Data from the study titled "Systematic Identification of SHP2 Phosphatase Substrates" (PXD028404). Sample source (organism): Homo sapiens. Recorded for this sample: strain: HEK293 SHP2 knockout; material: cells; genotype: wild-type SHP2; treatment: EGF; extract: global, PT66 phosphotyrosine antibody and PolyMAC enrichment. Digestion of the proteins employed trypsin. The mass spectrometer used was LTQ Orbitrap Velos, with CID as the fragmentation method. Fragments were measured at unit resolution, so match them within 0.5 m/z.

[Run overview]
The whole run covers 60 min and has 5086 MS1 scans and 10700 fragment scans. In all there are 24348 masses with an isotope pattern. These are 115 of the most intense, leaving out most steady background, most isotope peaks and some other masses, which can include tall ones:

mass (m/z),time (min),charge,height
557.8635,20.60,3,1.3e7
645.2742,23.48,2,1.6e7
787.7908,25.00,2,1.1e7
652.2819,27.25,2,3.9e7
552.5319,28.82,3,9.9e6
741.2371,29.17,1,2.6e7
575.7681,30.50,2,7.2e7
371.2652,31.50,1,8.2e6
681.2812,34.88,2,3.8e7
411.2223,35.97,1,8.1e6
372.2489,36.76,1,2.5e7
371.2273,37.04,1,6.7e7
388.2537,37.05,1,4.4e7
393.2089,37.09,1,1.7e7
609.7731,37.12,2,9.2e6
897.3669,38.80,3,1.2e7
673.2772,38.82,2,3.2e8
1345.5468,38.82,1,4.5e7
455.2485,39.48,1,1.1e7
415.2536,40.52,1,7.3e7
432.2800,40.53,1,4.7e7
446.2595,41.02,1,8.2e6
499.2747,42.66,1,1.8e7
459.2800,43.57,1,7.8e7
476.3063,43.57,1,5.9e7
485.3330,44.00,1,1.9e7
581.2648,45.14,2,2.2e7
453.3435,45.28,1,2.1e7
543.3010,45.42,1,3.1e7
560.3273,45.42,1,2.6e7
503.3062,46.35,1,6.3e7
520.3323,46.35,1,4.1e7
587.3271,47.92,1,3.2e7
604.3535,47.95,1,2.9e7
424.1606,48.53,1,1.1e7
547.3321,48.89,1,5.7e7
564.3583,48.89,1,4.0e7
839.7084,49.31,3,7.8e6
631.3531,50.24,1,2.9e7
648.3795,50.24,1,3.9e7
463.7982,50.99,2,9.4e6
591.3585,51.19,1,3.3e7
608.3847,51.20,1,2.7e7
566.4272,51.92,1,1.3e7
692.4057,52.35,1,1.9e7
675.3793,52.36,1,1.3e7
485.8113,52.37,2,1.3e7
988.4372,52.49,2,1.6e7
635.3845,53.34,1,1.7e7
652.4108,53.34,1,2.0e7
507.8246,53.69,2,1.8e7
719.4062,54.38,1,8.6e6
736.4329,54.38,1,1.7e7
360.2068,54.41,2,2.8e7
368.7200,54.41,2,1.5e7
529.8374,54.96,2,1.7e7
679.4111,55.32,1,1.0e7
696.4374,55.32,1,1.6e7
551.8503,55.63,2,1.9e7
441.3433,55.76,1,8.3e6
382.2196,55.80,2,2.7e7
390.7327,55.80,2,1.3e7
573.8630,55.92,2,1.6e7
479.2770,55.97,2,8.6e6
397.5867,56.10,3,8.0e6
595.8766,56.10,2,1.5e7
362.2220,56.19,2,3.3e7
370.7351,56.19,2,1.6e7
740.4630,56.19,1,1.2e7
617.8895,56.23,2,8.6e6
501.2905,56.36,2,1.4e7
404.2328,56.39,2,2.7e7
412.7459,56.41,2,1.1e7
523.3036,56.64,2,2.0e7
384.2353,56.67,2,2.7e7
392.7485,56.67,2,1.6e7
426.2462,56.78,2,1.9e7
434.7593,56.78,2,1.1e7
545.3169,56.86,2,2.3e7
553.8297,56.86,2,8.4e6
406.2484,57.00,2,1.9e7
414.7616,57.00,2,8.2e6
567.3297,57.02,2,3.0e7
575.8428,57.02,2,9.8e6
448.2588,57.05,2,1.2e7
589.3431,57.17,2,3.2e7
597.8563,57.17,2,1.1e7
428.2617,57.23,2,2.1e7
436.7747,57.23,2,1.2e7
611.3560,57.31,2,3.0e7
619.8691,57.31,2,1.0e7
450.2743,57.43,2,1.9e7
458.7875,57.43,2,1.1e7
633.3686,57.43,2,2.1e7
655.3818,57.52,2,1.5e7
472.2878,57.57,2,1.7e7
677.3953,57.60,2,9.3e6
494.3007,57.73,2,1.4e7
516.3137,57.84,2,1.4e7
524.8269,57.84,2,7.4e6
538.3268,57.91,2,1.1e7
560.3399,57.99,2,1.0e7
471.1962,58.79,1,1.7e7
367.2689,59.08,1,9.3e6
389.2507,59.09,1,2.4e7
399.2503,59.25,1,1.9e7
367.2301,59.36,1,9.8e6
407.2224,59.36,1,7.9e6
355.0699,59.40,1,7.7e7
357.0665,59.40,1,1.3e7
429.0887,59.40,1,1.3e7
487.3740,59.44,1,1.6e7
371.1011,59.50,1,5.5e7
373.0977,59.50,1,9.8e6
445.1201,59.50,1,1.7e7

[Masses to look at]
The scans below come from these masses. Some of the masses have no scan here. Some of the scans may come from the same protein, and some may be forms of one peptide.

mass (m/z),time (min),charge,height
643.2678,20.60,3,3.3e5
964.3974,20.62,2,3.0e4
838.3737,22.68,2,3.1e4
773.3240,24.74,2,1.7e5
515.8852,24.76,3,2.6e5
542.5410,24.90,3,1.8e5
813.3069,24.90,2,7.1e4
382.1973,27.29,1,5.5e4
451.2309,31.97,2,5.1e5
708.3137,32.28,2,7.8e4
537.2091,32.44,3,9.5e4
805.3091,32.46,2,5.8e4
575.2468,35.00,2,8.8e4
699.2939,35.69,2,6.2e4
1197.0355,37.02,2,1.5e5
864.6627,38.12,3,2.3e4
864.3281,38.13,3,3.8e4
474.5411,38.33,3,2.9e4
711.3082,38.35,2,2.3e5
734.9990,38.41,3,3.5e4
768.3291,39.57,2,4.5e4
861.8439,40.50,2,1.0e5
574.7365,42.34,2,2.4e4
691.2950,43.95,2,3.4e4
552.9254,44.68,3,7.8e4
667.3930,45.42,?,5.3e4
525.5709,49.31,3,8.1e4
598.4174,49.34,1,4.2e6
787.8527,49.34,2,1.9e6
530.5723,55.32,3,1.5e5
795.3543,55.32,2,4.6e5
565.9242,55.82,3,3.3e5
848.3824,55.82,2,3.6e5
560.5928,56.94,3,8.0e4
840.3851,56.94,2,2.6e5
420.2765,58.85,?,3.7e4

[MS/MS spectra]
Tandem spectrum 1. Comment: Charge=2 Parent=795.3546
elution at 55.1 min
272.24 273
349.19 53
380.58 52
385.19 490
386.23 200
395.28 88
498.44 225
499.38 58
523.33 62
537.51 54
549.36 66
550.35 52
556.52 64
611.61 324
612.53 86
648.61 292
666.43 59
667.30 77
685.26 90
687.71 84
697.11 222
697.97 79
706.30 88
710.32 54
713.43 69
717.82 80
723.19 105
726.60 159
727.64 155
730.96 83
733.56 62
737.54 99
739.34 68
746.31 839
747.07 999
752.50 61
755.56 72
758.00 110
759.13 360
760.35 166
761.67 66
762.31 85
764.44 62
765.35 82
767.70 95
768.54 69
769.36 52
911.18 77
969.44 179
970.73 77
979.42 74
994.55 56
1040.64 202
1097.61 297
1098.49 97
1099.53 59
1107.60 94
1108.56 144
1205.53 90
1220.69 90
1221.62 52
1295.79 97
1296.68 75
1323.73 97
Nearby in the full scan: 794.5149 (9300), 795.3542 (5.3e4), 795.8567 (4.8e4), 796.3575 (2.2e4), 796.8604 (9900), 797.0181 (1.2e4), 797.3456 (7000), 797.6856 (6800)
What each peak is: 272.24 y2 +PR, 385.19 y3 +L, 498.44 y4 +I, 611.61 y5 +I, 726.60 y6 +D, 969.44 y7 +Y[Phospho], 1040.64 y8 +A, 1097.61 y9 +G, 549.36 y9++, 979.42 b8, 1205.53 b10 +II, 1295.79 y11-H3PO4, 648.61 y11-H3PO4++, 395.28 b4-H3PO4, 523.33 b6-H3PO4, 994.55 b9-H3PO4, 1107.60 b10-H3PO4, 1220.69 b11-H3PO4, 746.31 p-H3PO4++, 499.38 y4 13C, 612.53 y5 13C, 1098.49 y9 13C, 1221.62 b11-H3PO4 13C, 1296.68 y11-H3PO4 13C
Candidate sequences:
- VPS[Phospho]EGAY[Phospho]DIILPR | 0.99
Source protein: G-protein coupled receptor family C group 5 member C (GPRC5C, Q9NQ84)

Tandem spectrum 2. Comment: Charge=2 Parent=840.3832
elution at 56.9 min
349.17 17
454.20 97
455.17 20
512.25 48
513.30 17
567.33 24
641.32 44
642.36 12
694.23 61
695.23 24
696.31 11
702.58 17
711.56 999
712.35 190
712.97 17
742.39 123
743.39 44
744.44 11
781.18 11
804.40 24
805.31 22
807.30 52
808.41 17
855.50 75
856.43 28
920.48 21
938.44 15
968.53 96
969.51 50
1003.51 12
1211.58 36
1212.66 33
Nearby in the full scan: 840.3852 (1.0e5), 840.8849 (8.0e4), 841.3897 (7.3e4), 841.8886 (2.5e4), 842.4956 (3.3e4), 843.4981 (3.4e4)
What each peak is: 349.17 y3 +MAK, 512.25 y4 +Y, 641.32 y5 +E, 742.39 y6 +T, 855.50 y7 +I, 968.53 y8 +I, 1211.58 y9 +Y[Phospho], 711.56 y11++ +PI, 938.44 b7, 694.23 b5-H2O, 807.30 b6-H2O, 920.48 b7-H2O, 513.30 y4 13C, 642.36 y5 13C, 743.39 y6 13C, 808.41 b6-H2O 13C, 856.43 y7 13C, 969.51 y8 13C, 1212.66 y9 13C
Candidate sequences:
- EEPIY[Phospho]IITEYMAK | 0.99
Source protein: Tyrosine-protein kinase Lyn (LYN, P07948)

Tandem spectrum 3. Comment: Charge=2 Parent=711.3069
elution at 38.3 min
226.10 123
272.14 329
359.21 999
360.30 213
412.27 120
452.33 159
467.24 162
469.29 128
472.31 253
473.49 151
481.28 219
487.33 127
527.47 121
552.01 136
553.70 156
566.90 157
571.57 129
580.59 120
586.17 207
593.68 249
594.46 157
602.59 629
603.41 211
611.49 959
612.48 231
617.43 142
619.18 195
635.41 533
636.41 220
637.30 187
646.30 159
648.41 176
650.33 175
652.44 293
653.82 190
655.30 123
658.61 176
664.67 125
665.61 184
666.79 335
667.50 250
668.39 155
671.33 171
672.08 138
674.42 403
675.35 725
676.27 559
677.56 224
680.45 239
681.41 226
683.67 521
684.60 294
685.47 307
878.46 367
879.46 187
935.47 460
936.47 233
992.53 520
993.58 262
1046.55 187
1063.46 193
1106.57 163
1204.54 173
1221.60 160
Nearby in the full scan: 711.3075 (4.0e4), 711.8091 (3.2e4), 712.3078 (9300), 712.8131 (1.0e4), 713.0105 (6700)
What each peak is: 272.14 y2 +PR, 359.21 y3 +S, 472.31 y4 +I, 635.41 y5 +Y, 878.46 y6 +Y[Phospho], 935.47 y7 +G, 992.53 y8 +G, 1106.57 y9 +N, 1221.60 y10 +D, 611.49 y10++, 487.33 b5, 1063.46 b9, 617.43 y5-H2O, 1204.54 y10-NH3, 412.27 b4-H2O, 469.29 b5-H2O, 360.30 y3 13C, 636.41 y5 13C, 879.46 y6 13C, 936.47 y7 13C, 993.58 y8 13C
Candidate sequences:
- SLDNGGY[Phospho]YISPR | 0.98
Source protein: Tyrosine-protein kinase Lyn (LYN, P07948)

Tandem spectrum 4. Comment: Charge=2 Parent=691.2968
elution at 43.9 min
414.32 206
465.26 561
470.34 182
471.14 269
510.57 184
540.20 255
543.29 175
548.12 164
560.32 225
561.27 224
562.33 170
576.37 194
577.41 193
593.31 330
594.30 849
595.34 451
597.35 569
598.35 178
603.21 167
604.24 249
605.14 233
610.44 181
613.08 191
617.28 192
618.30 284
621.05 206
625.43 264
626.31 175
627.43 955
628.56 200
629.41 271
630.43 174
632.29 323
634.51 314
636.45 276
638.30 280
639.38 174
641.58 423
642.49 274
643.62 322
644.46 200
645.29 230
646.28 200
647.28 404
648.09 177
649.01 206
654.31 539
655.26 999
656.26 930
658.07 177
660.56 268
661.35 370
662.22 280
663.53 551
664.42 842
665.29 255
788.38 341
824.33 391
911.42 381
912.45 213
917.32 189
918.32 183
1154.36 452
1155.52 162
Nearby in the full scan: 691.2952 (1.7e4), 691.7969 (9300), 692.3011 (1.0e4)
What each peak is: 465.26 y4, 594.30 y5 +E, 824.33 y7 +MV, 911.42 y8 +S, 1154.36 y9 +Y[Phospho], 627.43 y10++ +V, 471.14 b4, 788.38 b7 +SMV, 917.32 b8 +E, 540.20 b5-H2O, 912.45 y8 13C, 1155.52 y9 13C
Candidate sequences:
- GAVY[Phospho]SMVEFNGK | 0.99
Source protein: DNA damage-binding protein 1 (DDB1, Q16531)

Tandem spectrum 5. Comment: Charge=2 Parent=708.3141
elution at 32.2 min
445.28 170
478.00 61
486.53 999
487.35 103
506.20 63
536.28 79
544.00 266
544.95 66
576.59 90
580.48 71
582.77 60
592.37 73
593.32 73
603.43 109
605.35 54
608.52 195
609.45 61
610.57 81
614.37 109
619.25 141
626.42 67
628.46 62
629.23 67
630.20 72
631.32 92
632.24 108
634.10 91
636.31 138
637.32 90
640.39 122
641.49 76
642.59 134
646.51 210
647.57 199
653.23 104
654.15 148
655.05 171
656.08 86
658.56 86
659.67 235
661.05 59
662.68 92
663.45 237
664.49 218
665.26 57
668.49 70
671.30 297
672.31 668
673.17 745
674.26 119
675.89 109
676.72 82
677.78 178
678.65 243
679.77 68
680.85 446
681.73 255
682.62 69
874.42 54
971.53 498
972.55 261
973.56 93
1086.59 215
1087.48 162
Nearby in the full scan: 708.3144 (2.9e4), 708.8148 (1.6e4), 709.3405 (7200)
What each peak is: 631.32 y5, 874.42 y6 +Y[Phospho], 971.53 y7 +P, 486.53 y7++, 1086.59 y8 +D, 544.00 y8++, 608.52 y9++ +E, 445.28 b4, 614.37 y5-NH3, 972.55 y7 13C, 1087.48 y8 13C
Candidate sequences:
- SLEDPY[Phospho]SQQIR | 0.98
Source protein: Integrator complex subunit 7 (INTS7, Q9NVH2)

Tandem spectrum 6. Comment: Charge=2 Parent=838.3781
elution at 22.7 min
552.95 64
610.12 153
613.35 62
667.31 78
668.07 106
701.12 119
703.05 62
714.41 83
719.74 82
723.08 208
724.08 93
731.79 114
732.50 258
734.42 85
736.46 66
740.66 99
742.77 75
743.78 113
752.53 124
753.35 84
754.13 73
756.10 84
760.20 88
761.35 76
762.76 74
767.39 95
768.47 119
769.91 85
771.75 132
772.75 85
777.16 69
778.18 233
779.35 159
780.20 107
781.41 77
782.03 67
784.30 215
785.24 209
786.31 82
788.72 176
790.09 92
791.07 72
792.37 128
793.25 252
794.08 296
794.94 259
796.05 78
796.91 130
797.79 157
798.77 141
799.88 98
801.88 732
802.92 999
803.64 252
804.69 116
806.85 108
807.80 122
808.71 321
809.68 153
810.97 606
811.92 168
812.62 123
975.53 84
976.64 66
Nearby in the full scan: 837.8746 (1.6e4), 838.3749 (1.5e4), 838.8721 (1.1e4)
What each peak is: 732.50 y7, 975.53 y8 +Y[Phospho], 552.95 y9++ +E, 667.31 y11++ +DN, 613.35 y6-H2O, 976.64 y8 13C
Candidate sequences:
- VIEDNEY[Phospho]TAREGAK via the M+1 peak | 0.70
- VIEDNEYT[Phospho]AREGAK via the M+1 peak | 0.05
- anything else | 0.25
Source protein: Tyrosine-protein kinase Lyn (LYN, P07948) (or a close relative), if the peptide is right

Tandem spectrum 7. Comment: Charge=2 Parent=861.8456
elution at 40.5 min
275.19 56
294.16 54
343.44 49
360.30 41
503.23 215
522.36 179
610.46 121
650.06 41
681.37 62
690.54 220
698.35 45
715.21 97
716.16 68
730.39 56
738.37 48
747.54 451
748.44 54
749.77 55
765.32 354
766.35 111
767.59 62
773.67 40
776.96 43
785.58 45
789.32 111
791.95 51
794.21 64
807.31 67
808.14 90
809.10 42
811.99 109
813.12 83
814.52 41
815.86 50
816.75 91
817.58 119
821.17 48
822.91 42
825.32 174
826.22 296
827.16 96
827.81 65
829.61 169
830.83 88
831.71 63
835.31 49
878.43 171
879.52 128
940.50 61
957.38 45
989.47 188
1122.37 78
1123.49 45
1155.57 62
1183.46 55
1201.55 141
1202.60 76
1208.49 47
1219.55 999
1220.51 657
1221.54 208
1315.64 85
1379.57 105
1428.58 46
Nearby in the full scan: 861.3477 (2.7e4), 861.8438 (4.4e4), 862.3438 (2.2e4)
What each peak is: 294.16 y2 +M[+15.9949]K, 522.36 y4 +DI, 765.32 y5 +Y[+79.9663], 878.43 y6 +L, 1122.37 y8 +DE, 1219.55 y9 +P, 610.46 y9++, 747.54 y11++ +NC[+58.0055], 989.47 y7-H2O, 698.35 b6-H2O, 940.50 b8-H2O, 1183.46 b9-H2O, 1201.55 b9 or y9-H2O, 766.35 y5 13C, 1123.49 y8 13C, 1220.51 y9 13C
Candidate sequences:
- VENC[+58.0055]PDELY[+79.9663]DIM[+15.9949]K | 0.90
Source protein: Tyrosine-protein kinase Lyn (LYN, P07948)

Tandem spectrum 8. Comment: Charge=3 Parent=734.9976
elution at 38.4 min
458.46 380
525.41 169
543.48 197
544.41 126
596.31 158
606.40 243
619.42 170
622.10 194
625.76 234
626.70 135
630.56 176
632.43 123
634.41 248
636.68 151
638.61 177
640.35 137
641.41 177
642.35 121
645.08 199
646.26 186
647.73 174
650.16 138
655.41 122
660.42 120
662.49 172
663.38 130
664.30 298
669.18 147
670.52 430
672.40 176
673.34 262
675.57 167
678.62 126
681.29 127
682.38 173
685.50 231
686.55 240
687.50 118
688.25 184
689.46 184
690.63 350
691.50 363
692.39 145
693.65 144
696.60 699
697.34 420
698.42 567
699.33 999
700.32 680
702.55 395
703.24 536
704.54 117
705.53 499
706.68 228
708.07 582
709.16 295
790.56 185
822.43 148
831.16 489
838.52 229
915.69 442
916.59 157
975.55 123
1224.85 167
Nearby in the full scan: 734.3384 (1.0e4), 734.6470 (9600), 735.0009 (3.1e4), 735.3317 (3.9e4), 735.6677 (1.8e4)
What each peak is: 606.40 y5, 705.53 y6 +V, 915.69 y8 +PL, 458.46 y8++, 634.41 y12++, 831.16 y15++ +PDT[Phospho], 543.48 b5, 640.35 b6 +P, 645.08 b12++, 693.65 b13++ +P, 525.41 b5-H2O, 838.52 b8-H3PO4, 702.55 p-H3PO4+++, 706.68 y6 13C, 916.59 y8 13C
Candidate sequences:
- TPESQPDT[Phospho]PPGTPLVSQDEK | 0.65
- T[Phospho]PESQPDTPPGTPLVSQDEK | 0.10
- anything else | 0.25
Source protein: Bifunctional polynucleotide phosphatase/kinase (PNKP, Q96T60), if the peptide is right

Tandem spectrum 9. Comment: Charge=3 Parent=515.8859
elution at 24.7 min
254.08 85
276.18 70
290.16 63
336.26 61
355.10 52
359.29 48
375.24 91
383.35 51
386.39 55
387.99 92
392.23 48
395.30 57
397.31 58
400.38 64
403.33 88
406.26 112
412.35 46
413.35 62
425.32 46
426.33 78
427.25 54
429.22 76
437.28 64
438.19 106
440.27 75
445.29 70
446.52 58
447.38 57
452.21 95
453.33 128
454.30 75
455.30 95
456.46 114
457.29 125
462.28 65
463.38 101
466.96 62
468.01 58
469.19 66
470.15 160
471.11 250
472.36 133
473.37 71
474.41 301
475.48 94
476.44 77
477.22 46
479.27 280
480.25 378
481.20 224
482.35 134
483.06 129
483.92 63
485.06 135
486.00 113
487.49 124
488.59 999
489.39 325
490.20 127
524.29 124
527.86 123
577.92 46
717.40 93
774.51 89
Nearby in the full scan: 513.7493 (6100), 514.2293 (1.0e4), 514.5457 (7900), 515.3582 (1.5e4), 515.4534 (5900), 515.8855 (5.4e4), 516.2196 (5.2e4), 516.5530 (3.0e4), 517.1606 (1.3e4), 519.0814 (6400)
What each peak is: 276.18 y2 +TR, 375.24 y3 +V, 474.41 y4 +V, 717.40 y5 +Y[Phospho], 774.51 y6 +G, 387.99 y6++, 438.19 y7++ +T, 395.30 b4, 524.29 b5 +E, 336.26 b6++ +M[Oxidation], 457.29 y4-NH3, 406.26 b8-H2O++, 527.86 b9-H2O++, 475.48 y4 13C
Candidate sequences:
- HADAEM[Oxidation]TGY[Phospho]VVTR | 0.95
Source protein: Mitogen-activated protein kinase 13 (MAPK13, O15264)

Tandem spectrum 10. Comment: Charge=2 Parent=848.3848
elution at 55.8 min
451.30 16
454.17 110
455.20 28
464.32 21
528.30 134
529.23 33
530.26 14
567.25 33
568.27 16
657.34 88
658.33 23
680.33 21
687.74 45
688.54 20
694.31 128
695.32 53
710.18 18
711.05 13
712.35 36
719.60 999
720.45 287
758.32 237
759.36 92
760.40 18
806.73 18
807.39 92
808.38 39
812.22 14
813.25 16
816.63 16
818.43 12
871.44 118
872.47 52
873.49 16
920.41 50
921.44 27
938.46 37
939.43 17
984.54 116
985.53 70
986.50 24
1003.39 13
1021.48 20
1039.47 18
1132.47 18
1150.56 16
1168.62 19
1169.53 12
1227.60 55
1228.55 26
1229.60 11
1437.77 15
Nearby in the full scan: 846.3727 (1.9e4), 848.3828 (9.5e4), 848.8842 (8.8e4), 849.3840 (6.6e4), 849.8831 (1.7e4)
Against scan 2, the neutral mass is about 16.00 Da heavier. The peaks in common include that scan's b7. Moved by the same mass: scan 2's y4 to 528.30, y5 to 657.34, y6 to 758.32, y7 to 871.44, y8 to 984.54.
What each peak is: 528.30 y4, 657.34 y5 +E, 758.32 y6 +T, 871.44 y7 +I, 984.54 y8 +I, 1227.60 y9 +Y[Phospho], 719.60 y11++ +PI, 712.35 b5, 938.46 b7 +II, 1039.47 b8 +T, 451.30 b4-H2O, 694.31 b5-H2O, 807.39 b6-H2O, 920.41 b7-H2O, 1021.48 b8-H2O, 1150.56 b9-H2O, 529.23 y4 13C, 658.33 y5 13C, 759.36 y6 13C, 872.47 y7 13C, 939.43 b7 13C, 985.53 y8 13C, 1228.55 y9 13C
Candidate sequences:
- EEPIY[Phospho]IITEYM[Oxidation]AK | 0.99
Source protein: Tyrosine-protein kinase Lyn (LYN, P07948)

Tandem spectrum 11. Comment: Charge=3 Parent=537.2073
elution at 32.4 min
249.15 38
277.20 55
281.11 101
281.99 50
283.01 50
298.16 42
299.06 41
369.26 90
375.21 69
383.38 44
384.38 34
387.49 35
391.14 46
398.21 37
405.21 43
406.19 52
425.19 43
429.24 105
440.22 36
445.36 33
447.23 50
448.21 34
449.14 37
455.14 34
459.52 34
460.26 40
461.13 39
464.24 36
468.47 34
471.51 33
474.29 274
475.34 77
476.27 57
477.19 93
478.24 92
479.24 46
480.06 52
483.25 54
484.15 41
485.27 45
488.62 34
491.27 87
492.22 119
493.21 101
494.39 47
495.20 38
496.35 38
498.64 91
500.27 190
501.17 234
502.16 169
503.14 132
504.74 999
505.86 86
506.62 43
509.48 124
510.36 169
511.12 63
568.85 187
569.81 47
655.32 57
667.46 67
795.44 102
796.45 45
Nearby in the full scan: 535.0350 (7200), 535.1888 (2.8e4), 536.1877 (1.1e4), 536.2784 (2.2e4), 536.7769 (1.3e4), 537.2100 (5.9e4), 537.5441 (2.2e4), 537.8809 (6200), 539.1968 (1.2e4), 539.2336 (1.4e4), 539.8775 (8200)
What each peak is: 375.21 y3 +VTR, 474.29 y4 +V, 655.32 b6, 568.85 b9++ +T[Phospho]GY[Phospho], 429.24 y7-H3PO4++, 398.21 b8-H3PO4++, 504.74 p-H3PO4+++, 475.34 y4 13C
Candidate sequences:
- HADAEMT[Phospho]GY[Phospho]VVTR | 0.95
Source protein: Mitogen-activated protein kinase 13 (MAPK13, O15264)

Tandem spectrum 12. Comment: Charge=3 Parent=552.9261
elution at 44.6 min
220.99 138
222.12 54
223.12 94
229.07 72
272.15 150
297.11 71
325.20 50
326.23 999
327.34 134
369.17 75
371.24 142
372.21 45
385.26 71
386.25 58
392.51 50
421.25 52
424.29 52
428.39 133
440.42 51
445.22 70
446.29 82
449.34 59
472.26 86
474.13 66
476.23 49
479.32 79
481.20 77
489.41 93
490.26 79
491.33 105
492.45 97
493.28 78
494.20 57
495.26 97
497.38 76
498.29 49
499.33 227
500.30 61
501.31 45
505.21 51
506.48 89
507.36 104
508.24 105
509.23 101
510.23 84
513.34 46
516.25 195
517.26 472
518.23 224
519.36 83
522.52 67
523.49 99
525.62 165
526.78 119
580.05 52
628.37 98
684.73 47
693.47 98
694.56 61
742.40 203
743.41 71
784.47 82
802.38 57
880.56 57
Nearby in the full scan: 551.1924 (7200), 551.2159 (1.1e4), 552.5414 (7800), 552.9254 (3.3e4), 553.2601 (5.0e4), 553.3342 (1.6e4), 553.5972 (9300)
What each peak is: 272.15 y2 +PR, 385.26 y3 +L, 499.33 y4 +N, 742.40 y5 +Y[Phospho], 428.39 y6++ +L, 513.34 b6, 628.37 b7 +D, 802.38 b9 +SS, 693.47 b13++, 506.48 y8-H2O++, 784.47 y14-H2O++ or b9-H2O, 500.30 y4 13C, 743.41 y5 13C
Candidate sequences:
- APSASVDSSLY[Phospho]NLPR | 0.99
Source protein: GRB2-associated-binding protein 1 (GAB1, Q13480)

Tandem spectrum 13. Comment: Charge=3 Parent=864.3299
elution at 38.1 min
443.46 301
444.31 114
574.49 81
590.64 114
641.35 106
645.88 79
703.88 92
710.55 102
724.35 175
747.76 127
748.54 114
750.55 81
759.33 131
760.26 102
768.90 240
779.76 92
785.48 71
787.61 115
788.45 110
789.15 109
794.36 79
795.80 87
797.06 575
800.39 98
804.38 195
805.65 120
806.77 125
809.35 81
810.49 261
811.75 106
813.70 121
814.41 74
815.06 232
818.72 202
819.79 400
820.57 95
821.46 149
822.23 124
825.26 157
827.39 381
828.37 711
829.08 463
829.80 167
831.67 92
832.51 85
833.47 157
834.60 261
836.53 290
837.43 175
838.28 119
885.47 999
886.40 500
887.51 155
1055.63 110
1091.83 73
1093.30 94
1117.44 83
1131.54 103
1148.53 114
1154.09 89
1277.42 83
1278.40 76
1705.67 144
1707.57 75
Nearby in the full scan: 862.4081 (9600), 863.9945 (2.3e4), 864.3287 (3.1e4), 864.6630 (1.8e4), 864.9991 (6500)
What each peak is: 641.35 y5, 885.47 y7 +PM[Oxidation], 443.46 y7++, 1055.63 y9 +GL, 1148.53 b10, 1277.42 b11 +E, 703.88 b12++ +E, 797.06 b14++ +EG, 1705.67 b15 +L, 785.48 b7-H2O, 759.33 b13-H2O++, 747.76 b14-H3PO4++, 804.38 b15-H3PO4++, 831.67 p-H3PO4+++, 886.40 y7 13C, 1278.40 b11 13C
Candidate sequences:
- QASAS[Phospho]YDSEEEEEGLPM[Oxidation]SYDEK via the M+1 peak | 0.35
- QAS[Phospho]ASYDSEEEEEGLPM[Oxidation]SYDEK via the M+1 peak | 0.30
- QASASYDS[Phospho]EEEEEGLPM[Oxidation]SYDEK via the M+1 peak | 0.10
- QASASY[Phospho]DSEEEEEGLPM[Oxidation]SYDEK via the M+1 peak | 0.10
Source protein: Bromodomain-containing protein 3 (BRD3, Q15059)

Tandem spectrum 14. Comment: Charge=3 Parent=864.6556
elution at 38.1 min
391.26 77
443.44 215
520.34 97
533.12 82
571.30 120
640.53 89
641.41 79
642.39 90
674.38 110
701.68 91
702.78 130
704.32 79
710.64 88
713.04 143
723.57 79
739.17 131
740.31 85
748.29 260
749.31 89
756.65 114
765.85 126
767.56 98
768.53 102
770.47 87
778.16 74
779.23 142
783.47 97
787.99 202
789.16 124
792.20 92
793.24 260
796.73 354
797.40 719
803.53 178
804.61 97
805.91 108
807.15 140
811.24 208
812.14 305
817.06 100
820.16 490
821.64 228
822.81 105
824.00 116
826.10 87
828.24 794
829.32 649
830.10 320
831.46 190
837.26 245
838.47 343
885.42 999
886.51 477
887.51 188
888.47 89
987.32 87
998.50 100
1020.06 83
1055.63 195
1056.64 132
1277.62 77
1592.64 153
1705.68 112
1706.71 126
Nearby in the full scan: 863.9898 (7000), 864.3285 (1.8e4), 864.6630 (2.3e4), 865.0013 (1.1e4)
What each peak is: 391.26 y3 +DEK, 885.42 y7, 443.44 y7++, 998.50 y8 +L, 1055.63 y9 +G, 704.32 b12++, 797.40 b14++ +EG, 713.04 y12-H2O++, 778.16 y13-NH3++, 793.24 b8-H3PO4, 748.29 b14-H3PO4++, 1705.68 b16-H3PO4, 886.51 y7 13C, 1056.64 y9 13C
Candidate sequences:
- Q[Deamidated]ASASYDS[Phospho]EEEEEGLPM[Oxidation]SYDEK via the M+1 peak | 0.45
- QASASY[Phospho]DSEEEEEGLPM[Oxidation]SYDEK via the M+2 peak | 0.20
- QASAS[Phospho]YDSEEEEEGLPM[Oxidation]SYDEK via the M+2 peak | 0.10
- QAS[Phospho]ASYDSEEEEEGLPM[Oxidation]SYDEK via the M+2 peak | 0.10
- anything else | 0.15
Source protein: Bromodomain-containing protein 3 (BRD3, Q15059)

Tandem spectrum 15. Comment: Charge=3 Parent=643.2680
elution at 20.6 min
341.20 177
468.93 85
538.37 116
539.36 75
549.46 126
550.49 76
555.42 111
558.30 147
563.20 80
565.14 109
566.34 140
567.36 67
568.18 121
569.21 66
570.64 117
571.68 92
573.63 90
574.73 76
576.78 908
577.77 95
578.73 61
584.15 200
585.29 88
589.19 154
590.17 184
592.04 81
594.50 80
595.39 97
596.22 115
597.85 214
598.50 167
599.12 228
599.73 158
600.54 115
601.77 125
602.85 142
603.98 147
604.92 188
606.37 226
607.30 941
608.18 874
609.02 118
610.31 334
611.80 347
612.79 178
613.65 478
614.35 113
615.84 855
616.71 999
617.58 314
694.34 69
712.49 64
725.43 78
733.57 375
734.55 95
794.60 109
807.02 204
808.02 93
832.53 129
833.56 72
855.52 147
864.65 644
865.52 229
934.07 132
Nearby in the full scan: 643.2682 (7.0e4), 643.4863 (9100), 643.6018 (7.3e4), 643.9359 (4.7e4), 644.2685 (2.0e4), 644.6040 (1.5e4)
What each peak is: 341.20 y3 +PPK, 584.15 y6 +AAT, 712.49 y7 +Q, 468.93 y9++ +SH, 611.80 y12++ +SAQ, 733.57 y13++ +Y[Phospho], 807.02 y14++ +M[Oxidation], 864.65 y15++ +D, 576.78 y15+++, 794.60 b14++, 566.34 y6-H2O, 694.34 y7-H2O, 585.29 y6 13C
Candidate sequences:
- AEDM[Oxidation]Y[Phospho]SAQSHQAATPPK | 0.90
- AEDM[Oxidation]YSAQSHQAAT[Phospho]PPK | 0.05
Source protein: G-protein coupled receptor family C group 5 member C (GPRC5C, Q9NQ84)

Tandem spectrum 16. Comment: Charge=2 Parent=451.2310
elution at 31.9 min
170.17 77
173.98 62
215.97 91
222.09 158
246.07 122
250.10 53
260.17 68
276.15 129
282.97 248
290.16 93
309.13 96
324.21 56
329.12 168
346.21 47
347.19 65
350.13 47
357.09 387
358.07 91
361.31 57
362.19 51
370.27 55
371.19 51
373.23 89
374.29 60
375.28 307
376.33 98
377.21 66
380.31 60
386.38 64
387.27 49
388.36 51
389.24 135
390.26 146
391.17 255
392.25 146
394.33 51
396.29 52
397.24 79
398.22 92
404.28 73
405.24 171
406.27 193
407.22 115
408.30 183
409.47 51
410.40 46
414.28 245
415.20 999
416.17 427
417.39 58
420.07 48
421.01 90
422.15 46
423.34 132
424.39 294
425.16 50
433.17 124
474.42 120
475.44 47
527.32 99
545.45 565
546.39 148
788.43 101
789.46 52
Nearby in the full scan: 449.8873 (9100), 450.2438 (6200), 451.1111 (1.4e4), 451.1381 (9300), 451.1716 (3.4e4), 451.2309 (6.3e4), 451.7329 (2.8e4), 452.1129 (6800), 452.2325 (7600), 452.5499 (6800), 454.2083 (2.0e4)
What each peak is: 276.15 y2 +TR, 375.28 y3 +V, 474.42 y4 +V, 545.45 y5 +A, 788.43 y6 +Y[Phospho], 357.09 b2 +LY[Phospho], 527.32 b4 +AV, 329.12 a2, 358.07 b2 13C, 376.33 y3 13C, 475.44 y4 13C, 546.39 y5 13C, 789.46 y6 13C
Candidate sequences:
- LY[Phospho]AVVTR | 0.98
Source protein: Tyrosine-protein kinase Lyn (LYN, P07948)

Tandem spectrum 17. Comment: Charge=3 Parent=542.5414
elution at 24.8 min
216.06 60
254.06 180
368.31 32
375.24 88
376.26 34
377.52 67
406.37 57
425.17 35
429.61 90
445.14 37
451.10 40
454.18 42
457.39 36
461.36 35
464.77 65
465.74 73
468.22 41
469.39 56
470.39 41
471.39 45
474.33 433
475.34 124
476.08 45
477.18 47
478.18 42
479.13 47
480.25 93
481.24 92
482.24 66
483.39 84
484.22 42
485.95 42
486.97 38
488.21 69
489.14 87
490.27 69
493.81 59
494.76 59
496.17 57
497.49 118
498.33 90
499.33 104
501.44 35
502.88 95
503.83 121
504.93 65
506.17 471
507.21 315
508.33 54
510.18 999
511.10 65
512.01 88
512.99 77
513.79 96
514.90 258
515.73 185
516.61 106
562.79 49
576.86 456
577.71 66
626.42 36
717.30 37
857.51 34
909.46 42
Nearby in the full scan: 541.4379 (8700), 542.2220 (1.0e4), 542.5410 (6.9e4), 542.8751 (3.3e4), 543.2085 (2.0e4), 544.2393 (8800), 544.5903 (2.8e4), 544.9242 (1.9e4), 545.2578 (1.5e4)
Relative to scan 11, the neutral mass is about 16.00 Da heavier. Recurring here: scan 11's y3 and y4. Moved by the same mass, divided by the ion's charge: that scan's b9++ to 576.86.
What each peak is: 375.24 y3 +VTR, 474.33 y4 +V, 576.86 b9++, 502.88 y8-H3PO4++, 506.17 b5-H2O, 406.37 b8-H3PO4++, 510.18 p-H3PO4+++, 475.34 y4 13C
Candidate sequences:
- HADAEM[Oxidation]T[Phospho]GY[Phospho]VVTR | 0.90
Source protein: Mitogen-activated protein kinase 13 (MAPK13, O15264)

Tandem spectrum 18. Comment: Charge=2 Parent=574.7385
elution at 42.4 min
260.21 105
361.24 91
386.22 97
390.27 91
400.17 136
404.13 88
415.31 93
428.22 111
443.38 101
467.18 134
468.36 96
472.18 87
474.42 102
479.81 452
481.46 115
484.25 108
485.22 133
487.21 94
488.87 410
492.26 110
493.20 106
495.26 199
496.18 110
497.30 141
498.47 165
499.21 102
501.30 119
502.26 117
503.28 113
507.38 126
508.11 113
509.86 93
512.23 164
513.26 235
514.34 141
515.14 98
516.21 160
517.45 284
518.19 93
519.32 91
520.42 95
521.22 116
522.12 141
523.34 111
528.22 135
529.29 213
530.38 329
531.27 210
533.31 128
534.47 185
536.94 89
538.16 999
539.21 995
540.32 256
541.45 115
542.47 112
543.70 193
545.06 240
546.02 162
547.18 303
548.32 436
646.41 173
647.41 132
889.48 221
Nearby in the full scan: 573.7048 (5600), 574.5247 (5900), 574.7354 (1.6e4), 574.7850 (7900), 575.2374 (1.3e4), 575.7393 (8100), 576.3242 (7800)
What each peak is: 646.41 y5, 488.87 y7++ +SY[Phospho], 517.45 y8++ +G, 485.22 b4-H2O, 260.21 y2 or b3, 889.48 y6 or b7
Candidate sequences:
- DGSY[Phospho]AWEIK | 0.35
- QMY[Phospho]EEQIK | 0.20
- anything else | 0.45
Source protein: LRP chaperone MESD (MESD, Q14696), if the peptide is right

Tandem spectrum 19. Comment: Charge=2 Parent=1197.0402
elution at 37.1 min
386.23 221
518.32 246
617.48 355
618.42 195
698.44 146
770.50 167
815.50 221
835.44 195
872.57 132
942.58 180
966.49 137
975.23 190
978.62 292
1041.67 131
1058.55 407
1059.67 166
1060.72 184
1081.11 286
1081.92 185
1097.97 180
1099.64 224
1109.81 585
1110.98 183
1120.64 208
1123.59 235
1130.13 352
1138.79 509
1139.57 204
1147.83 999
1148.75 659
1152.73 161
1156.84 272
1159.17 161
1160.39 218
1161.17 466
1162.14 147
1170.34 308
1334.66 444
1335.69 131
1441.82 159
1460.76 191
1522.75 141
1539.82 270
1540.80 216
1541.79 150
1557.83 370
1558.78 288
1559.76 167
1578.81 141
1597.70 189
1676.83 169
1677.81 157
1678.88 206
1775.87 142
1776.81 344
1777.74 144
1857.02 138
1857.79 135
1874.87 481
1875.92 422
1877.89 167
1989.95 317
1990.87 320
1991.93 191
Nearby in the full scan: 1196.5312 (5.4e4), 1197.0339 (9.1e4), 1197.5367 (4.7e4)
What each peak is: 518.32 y4, 617.48 y5 +V, 815.50 y7 +VV, 1058.55 y8 +Y[Phospho], 1557.83 y12, 872.57 y14++ +AD, 1081.11 y19++, 1109.81 y20++ +G, 835.44 b10, 1120.64 b12 +ER, 1334.66 b14 +VD, 1676.83 b16 +Y[Phospho]V, 1775.87 b17 +V, 1874.87 b18 +V, 1989.95 b19 +D, 1123.59 b21++ +QQ, 386.23 y3-NH3, 698.44 y6-H2O, 1539.82 y12-H2O, 770.50 y12-H2O++, 1059.67 y8 13C, 1335.69 b14 13C, 1558.78 y12 13C, 1677.81 b16 13C, 1875.92 b18 13C, 1990.87 b19 13C
Candidate sequences:
- SSGSGSSVADERVDY[Phospho]VVVDQQK via the M+1 peak | 0.99
Source protein: GRB2-associated-binding protein 1 (GAB1, Q13480)

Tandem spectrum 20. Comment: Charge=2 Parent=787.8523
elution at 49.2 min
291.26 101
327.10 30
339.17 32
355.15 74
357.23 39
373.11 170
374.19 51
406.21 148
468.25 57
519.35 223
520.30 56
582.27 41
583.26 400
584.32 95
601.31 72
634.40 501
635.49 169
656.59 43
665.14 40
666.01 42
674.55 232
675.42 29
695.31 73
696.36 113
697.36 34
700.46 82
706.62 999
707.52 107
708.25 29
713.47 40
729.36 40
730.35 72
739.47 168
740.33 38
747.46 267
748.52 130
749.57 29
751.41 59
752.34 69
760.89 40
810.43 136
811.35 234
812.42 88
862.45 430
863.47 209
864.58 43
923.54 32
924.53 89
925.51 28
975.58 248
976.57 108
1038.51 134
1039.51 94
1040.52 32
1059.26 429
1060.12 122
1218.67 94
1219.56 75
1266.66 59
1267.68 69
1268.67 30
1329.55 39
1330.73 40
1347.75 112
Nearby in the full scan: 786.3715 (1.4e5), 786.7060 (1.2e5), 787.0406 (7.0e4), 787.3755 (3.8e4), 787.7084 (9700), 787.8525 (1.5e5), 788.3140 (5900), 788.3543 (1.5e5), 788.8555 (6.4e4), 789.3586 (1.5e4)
What each peak is: 291.26 y3 +SGK, 406.21 y4 +D, 519.35 y5 +L, 634.40 y6 +D, 747.46 y7 +L, 862.45 y8 +D, 975.58 y9 +L, 1218.67 y10 +Y[Phospho], 1347.75 y11 +E, 674.55 y11++, 357.23 b3 +QVE, 713.47 b5 +Y[Phospho]L, 729.36 y7-H2O, 730.35 y7-NH3, 1329.55 y11-H2O, 339.17 b3-H2O, 582.27 b4-H2O, 583.26 b4-NH3, 695.31 b5-H2O, 696.36 b5-NH3, 810.43 b6-H2O, 811.35 b6-NH3, 923.54 b7-H2O, 924.53 b7-NH3, 1038.51 b8-H2O, 1266.66 b10-H2O, 1267.68 b10-NH3, 520.30 y5 13C, 584.32 b4-NH3 13C, 635.49 y6 13C, 697.36 b5-NH3 13C, 748.52 y7 13C, 812.42 b6-NH3 13C, 863.47 y8 13C, 925.51 b7-NH3 13C, 976.57 y9 13C, 1219.56 y10 13C, 1268.67 b10-NH3 13C
Candidate sequences:
- QVEY[Phospho]LDLDLDSGK | 0.99
Source protein: GRB2-associated-binding protein 1 (GAB1, Q13480)

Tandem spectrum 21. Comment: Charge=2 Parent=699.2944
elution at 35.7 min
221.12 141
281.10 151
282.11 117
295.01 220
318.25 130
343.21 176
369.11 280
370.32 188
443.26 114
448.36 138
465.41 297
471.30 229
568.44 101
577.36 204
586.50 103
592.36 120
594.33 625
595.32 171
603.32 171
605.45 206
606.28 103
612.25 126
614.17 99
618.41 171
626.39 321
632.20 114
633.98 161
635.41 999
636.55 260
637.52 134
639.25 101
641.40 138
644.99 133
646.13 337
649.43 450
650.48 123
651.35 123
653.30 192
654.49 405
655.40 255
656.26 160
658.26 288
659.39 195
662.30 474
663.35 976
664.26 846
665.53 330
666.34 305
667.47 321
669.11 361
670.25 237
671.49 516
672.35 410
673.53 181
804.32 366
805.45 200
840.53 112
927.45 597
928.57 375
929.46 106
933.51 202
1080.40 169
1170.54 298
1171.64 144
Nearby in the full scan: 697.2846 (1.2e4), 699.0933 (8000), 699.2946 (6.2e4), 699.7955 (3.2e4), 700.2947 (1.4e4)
Against scan 4, the neutral mass is about 16.00 Da heavier. The peaks in common include scan 4's b4, y4 and y5. Moved by the same mass: that scan's b7 to 804.32, b8 to 933.51, y7 to 840.53, y8 to 927.45, y9 to 1170.54.
What each peak is: 318.25 y3 +NGK, 465.41 y4 +F, 594.33 y5 +E, 840.53 y7 +M[Oxidation]V, 927.45 y8 +S, 1170.54 y9 +Y[Phospho], 635.41 y10++ +V, 471.30 b4, 804.32 b7 +SM[Oxidation]V, 933.51 b8 +E, 1080.40 b9 +F, 443.26 a4, 595.32 y5 13C, 805.45 b7 13C, 928.57 y8 13C, 1171.64 y9 13C
Candidate sequences:
- GAVY[Phospho]SM[Oxidation]VEFNGK | 0.99
Source protein: DNA damage-binding protein 1 (DDB1, Q16531)

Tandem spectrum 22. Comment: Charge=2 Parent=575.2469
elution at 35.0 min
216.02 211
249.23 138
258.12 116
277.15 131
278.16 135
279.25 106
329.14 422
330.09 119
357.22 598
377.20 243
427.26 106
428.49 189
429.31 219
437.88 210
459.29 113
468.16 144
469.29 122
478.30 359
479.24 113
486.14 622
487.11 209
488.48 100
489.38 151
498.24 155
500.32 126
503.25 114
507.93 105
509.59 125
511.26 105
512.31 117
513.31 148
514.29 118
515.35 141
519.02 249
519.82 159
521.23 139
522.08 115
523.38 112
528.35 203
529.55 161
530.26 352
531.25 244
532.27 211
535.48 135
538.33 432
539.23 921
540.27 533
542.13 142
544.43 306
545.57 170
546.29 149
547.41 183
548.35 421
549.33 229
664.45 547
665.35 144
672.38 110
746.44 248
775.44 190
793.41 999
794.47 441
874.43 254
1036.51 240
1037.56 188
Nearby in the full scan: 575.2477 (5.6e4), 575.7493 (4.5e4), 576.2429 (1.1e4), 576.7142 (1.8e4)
What each peak is: 377.20 y3 +TEK, 478.30 y4 +T, 664.45 y5 +W, 793.41 y6 +E, 1036.51 y7 +Y[Phospho], 519.02 y7++, 357.22 b2 +LY[Phospho], 486.14 b3 +E, 672.38 b4 +W, 874.43 b6 +TT, 775.44 y6-H2O, 468.16 b3-H2O, 329.14 a2, 479.24 y4 13C, 487.11 b3 13C, 665.35 y5 13C, 794.47 y6 13C, 1037.56 y7 13C
Candidate sequences:
- LY[Phospho]EWTTEK | 0.99
Source protein: DNA damage-binding protein 1 (DDB1, Q16531)

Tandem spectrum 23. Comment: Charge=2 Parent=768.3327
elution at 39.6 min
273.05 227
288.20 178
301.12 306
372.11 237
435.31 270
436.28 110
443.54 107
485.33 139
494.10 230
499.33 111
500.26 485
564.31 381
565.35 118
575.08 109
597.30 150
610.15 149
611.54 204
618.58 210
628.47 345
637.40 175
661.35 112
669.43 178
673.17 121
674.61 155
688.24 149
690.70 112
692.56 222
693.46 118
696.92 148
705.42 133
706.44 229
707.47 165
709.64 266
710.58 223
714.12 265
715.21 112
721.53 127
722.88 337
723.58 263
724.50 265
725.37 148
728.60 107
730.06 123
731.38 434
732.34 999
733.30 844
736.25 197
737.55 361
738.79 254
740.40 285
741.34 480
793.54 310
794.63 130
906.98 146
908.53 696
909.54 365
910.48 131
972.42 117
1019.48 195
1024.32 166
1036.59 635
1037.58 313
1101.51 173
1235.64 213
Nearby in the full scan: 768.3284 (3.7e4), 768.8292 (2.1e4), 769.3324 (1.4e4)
What each peak is: 288.20 y2 +LR, 435.31 y3 +F, 564.31 y4 +E, 692.56 y5 +Q, 793.54 y6 +T, 908.53 y7 +D, 1036.59 y8 +Q, 1235.64 y10 +AQ, 618.58 y10++, 301.12 b2 +GY[Phospho], 372.11 b3 +A, 500.26 b4 +Q, 628.47 b5 +Q, 972.42 b8 +DTQ, 1101.51 b9 +E, 273.05 a2, 436.28 y3 13C, 565.35 y4 13C, 693.46 y5 13C, 794.63 y6 13C, 909.54 y7 13C, 1037.58 y8 13C
Candidate sequences:
- GY[Phospho]AQQDTQEFLR | 0.99
Source protein: Ubiquitin carboxyl-terminal hydrolase 20 (USP20, Q9Y2K6)

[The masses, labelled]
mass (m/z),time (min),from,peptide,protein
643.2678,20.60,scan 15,AEDM[Oxidation]Y[Phospho]SAQSHQAATPPK (site uncertain),GPRC5C
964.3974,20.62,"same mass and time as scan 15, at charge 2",AEDM[Oxidation]Y[Phospho]SAQSHQAATPPK (site uncertain),GPRC5C
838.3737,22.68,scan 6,VIEDNEY[Phospho]TAREGAK via the M+1 peak (uncertain),"LYN (or a close relative), if the peptide is right"
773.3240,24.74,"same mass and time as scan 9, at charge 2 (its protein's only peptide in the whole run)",HADAEM[Oxidation]TGY[Phospho]VVTR,MAPK13 (rests on one peptide)
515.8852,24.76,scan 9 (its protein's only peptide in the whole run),HADAEM[Oxidation]TGY[Phospho]VVTR,MAPK13 (rests on one peptide)
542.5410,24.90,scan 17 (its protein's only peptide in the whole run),HADAEM[Oxidation]T[Phospho]GY[Phospho]VVTR,MAPK13 (rests on one peptide)
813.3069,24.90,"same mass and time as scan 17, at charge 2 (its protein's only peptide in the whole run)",HADAEM[Oxidation]T[Phospho]GY[Phospho]VVTR,MAPK13 (rests on one peptide)
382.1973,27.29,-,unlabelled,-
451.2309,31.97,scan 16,LY[Phospho]AVVTR,LYN
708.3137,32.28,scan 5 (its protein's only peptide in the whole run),SLEDPY[Phospho]SQQIR,INTS7 (rests on one peptide)
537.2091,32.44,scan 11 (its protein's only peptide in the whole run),HADAEMT[Phospho]GY[Phospho]VVTR,MAPK13 (rests on one peptide)
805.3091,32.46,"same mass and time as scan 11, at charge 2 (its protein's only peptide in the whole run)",HADAEMT[Phospho]GY[Phospho]VVTR,MAPK13 (rests on one peptide)
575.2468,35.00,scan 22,LY[Phospho]EWTTEK,DDB1
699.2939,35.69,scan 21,GAVY[Phospho]SM[Oxidation]VEFNGK,DDB1
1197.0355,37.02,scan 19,SSGSGSSVADERVDY[Phospho]VVVDQQK via the M+1 peak,GAB1
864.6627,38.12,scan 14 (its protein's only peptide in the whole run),Q[Deamidated]ASASYDS[Phospho]EEEEEGLPM[Oxidation]SYDEK via the M+1 peak (modification uncertain),BRD3 (rests on one peptide)
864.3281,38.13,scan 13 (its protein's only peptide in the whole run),QASAS[Phospho]YDSEEEEEGLPM[Oxidation]SYDEK via the M+1 peak (site uncertain),BRD3 (rests on one peptide)
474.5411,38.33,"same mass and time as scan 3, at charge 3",SLDNGGY[Phospho]YISPR,LYN
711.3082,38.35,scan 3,SLDNGGY[Phospho]YISPR,LYN
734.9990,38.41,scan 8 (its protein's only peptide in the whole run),TPESQPDT[Phospho]PPGTPLVSQDEK (uncertain),"PNKP, if the peptide is right (rests on one peptide)"
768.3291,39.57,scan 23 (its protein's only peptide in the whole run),GY[Phospho]AQQDTQEFLR,USP20 (rests on one peptide)
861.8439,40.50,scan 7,VENC[+58.0055]PDELY[+79.9663]DIM[+15.9949]K,LYN
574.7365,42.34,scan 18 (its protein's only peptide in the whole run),DGSY[Phospho]AWEIK (only a guess),"MESD, if the peptide is right (rests on one peptide)"
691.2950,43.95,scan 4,GAVY[Phospho]SMVEFNGK,DDB1
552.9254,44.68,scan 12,APSASVDSSLY[Phospho]NLPR,GAB1
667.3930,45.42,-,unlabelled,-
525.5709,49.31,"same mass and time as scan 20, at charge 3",QVEY[Phospho]LDLDLDSGK,GAB1
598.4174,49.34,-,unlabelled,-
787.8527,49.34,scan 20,QVEY[Phospho]LDLDLDSGK,GAB1
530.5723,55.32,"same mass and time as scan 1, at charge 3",VPS[Phospho]EGAY[Phospho]DIILPR,GPRC5C
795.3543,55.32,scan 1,VPS[Phospho]EGAY[Phospho]DIILPR,GPRC5C
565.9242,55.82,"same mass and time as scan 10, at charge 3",EEPIY[Phospho]IITEYM[Oxidation]AK,LYN
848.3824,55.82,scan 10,EEPIY[Phospho]IITEYM[Oxidation]AK,LYN
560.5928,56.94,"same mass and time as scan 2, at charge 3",EEPIY[Phospho]IITEYMAK,LYN
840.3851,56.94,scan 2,EEPIY[Phospho]IITEYMAK,LYN
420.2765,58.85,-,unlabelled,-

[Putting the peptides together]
- Scans 1 and 15: 2 peptides of G-protein coupled receptor family C group 5 member C (GPRC5C, Q9NQ84). These scans cover residues 381-393 and 410-426 of its 441 residues.
- Scans 2, 3, 7, 10 and 16: 4 peptides of Tyrosine-protein kinase Lyn (LYN, P07948). These scans cover residues 187-198, 305-324 and 465-477 of its 512 residues. Scan 6 may belong here too.
- Scans 4, 21 and 22: 2 peptides of DNA damage-binding protein 1 (DDB1, Q16531). These scans cover residues 868-879 and 890-897 of its 1140 residues.
- Scans 12, 19 and 20: 3 peptides of GRB2-associated-binding protein 1 (GAB1, Q13480). These scans cover residues 249-263, 624-636 and 645-666 of its 694 residues.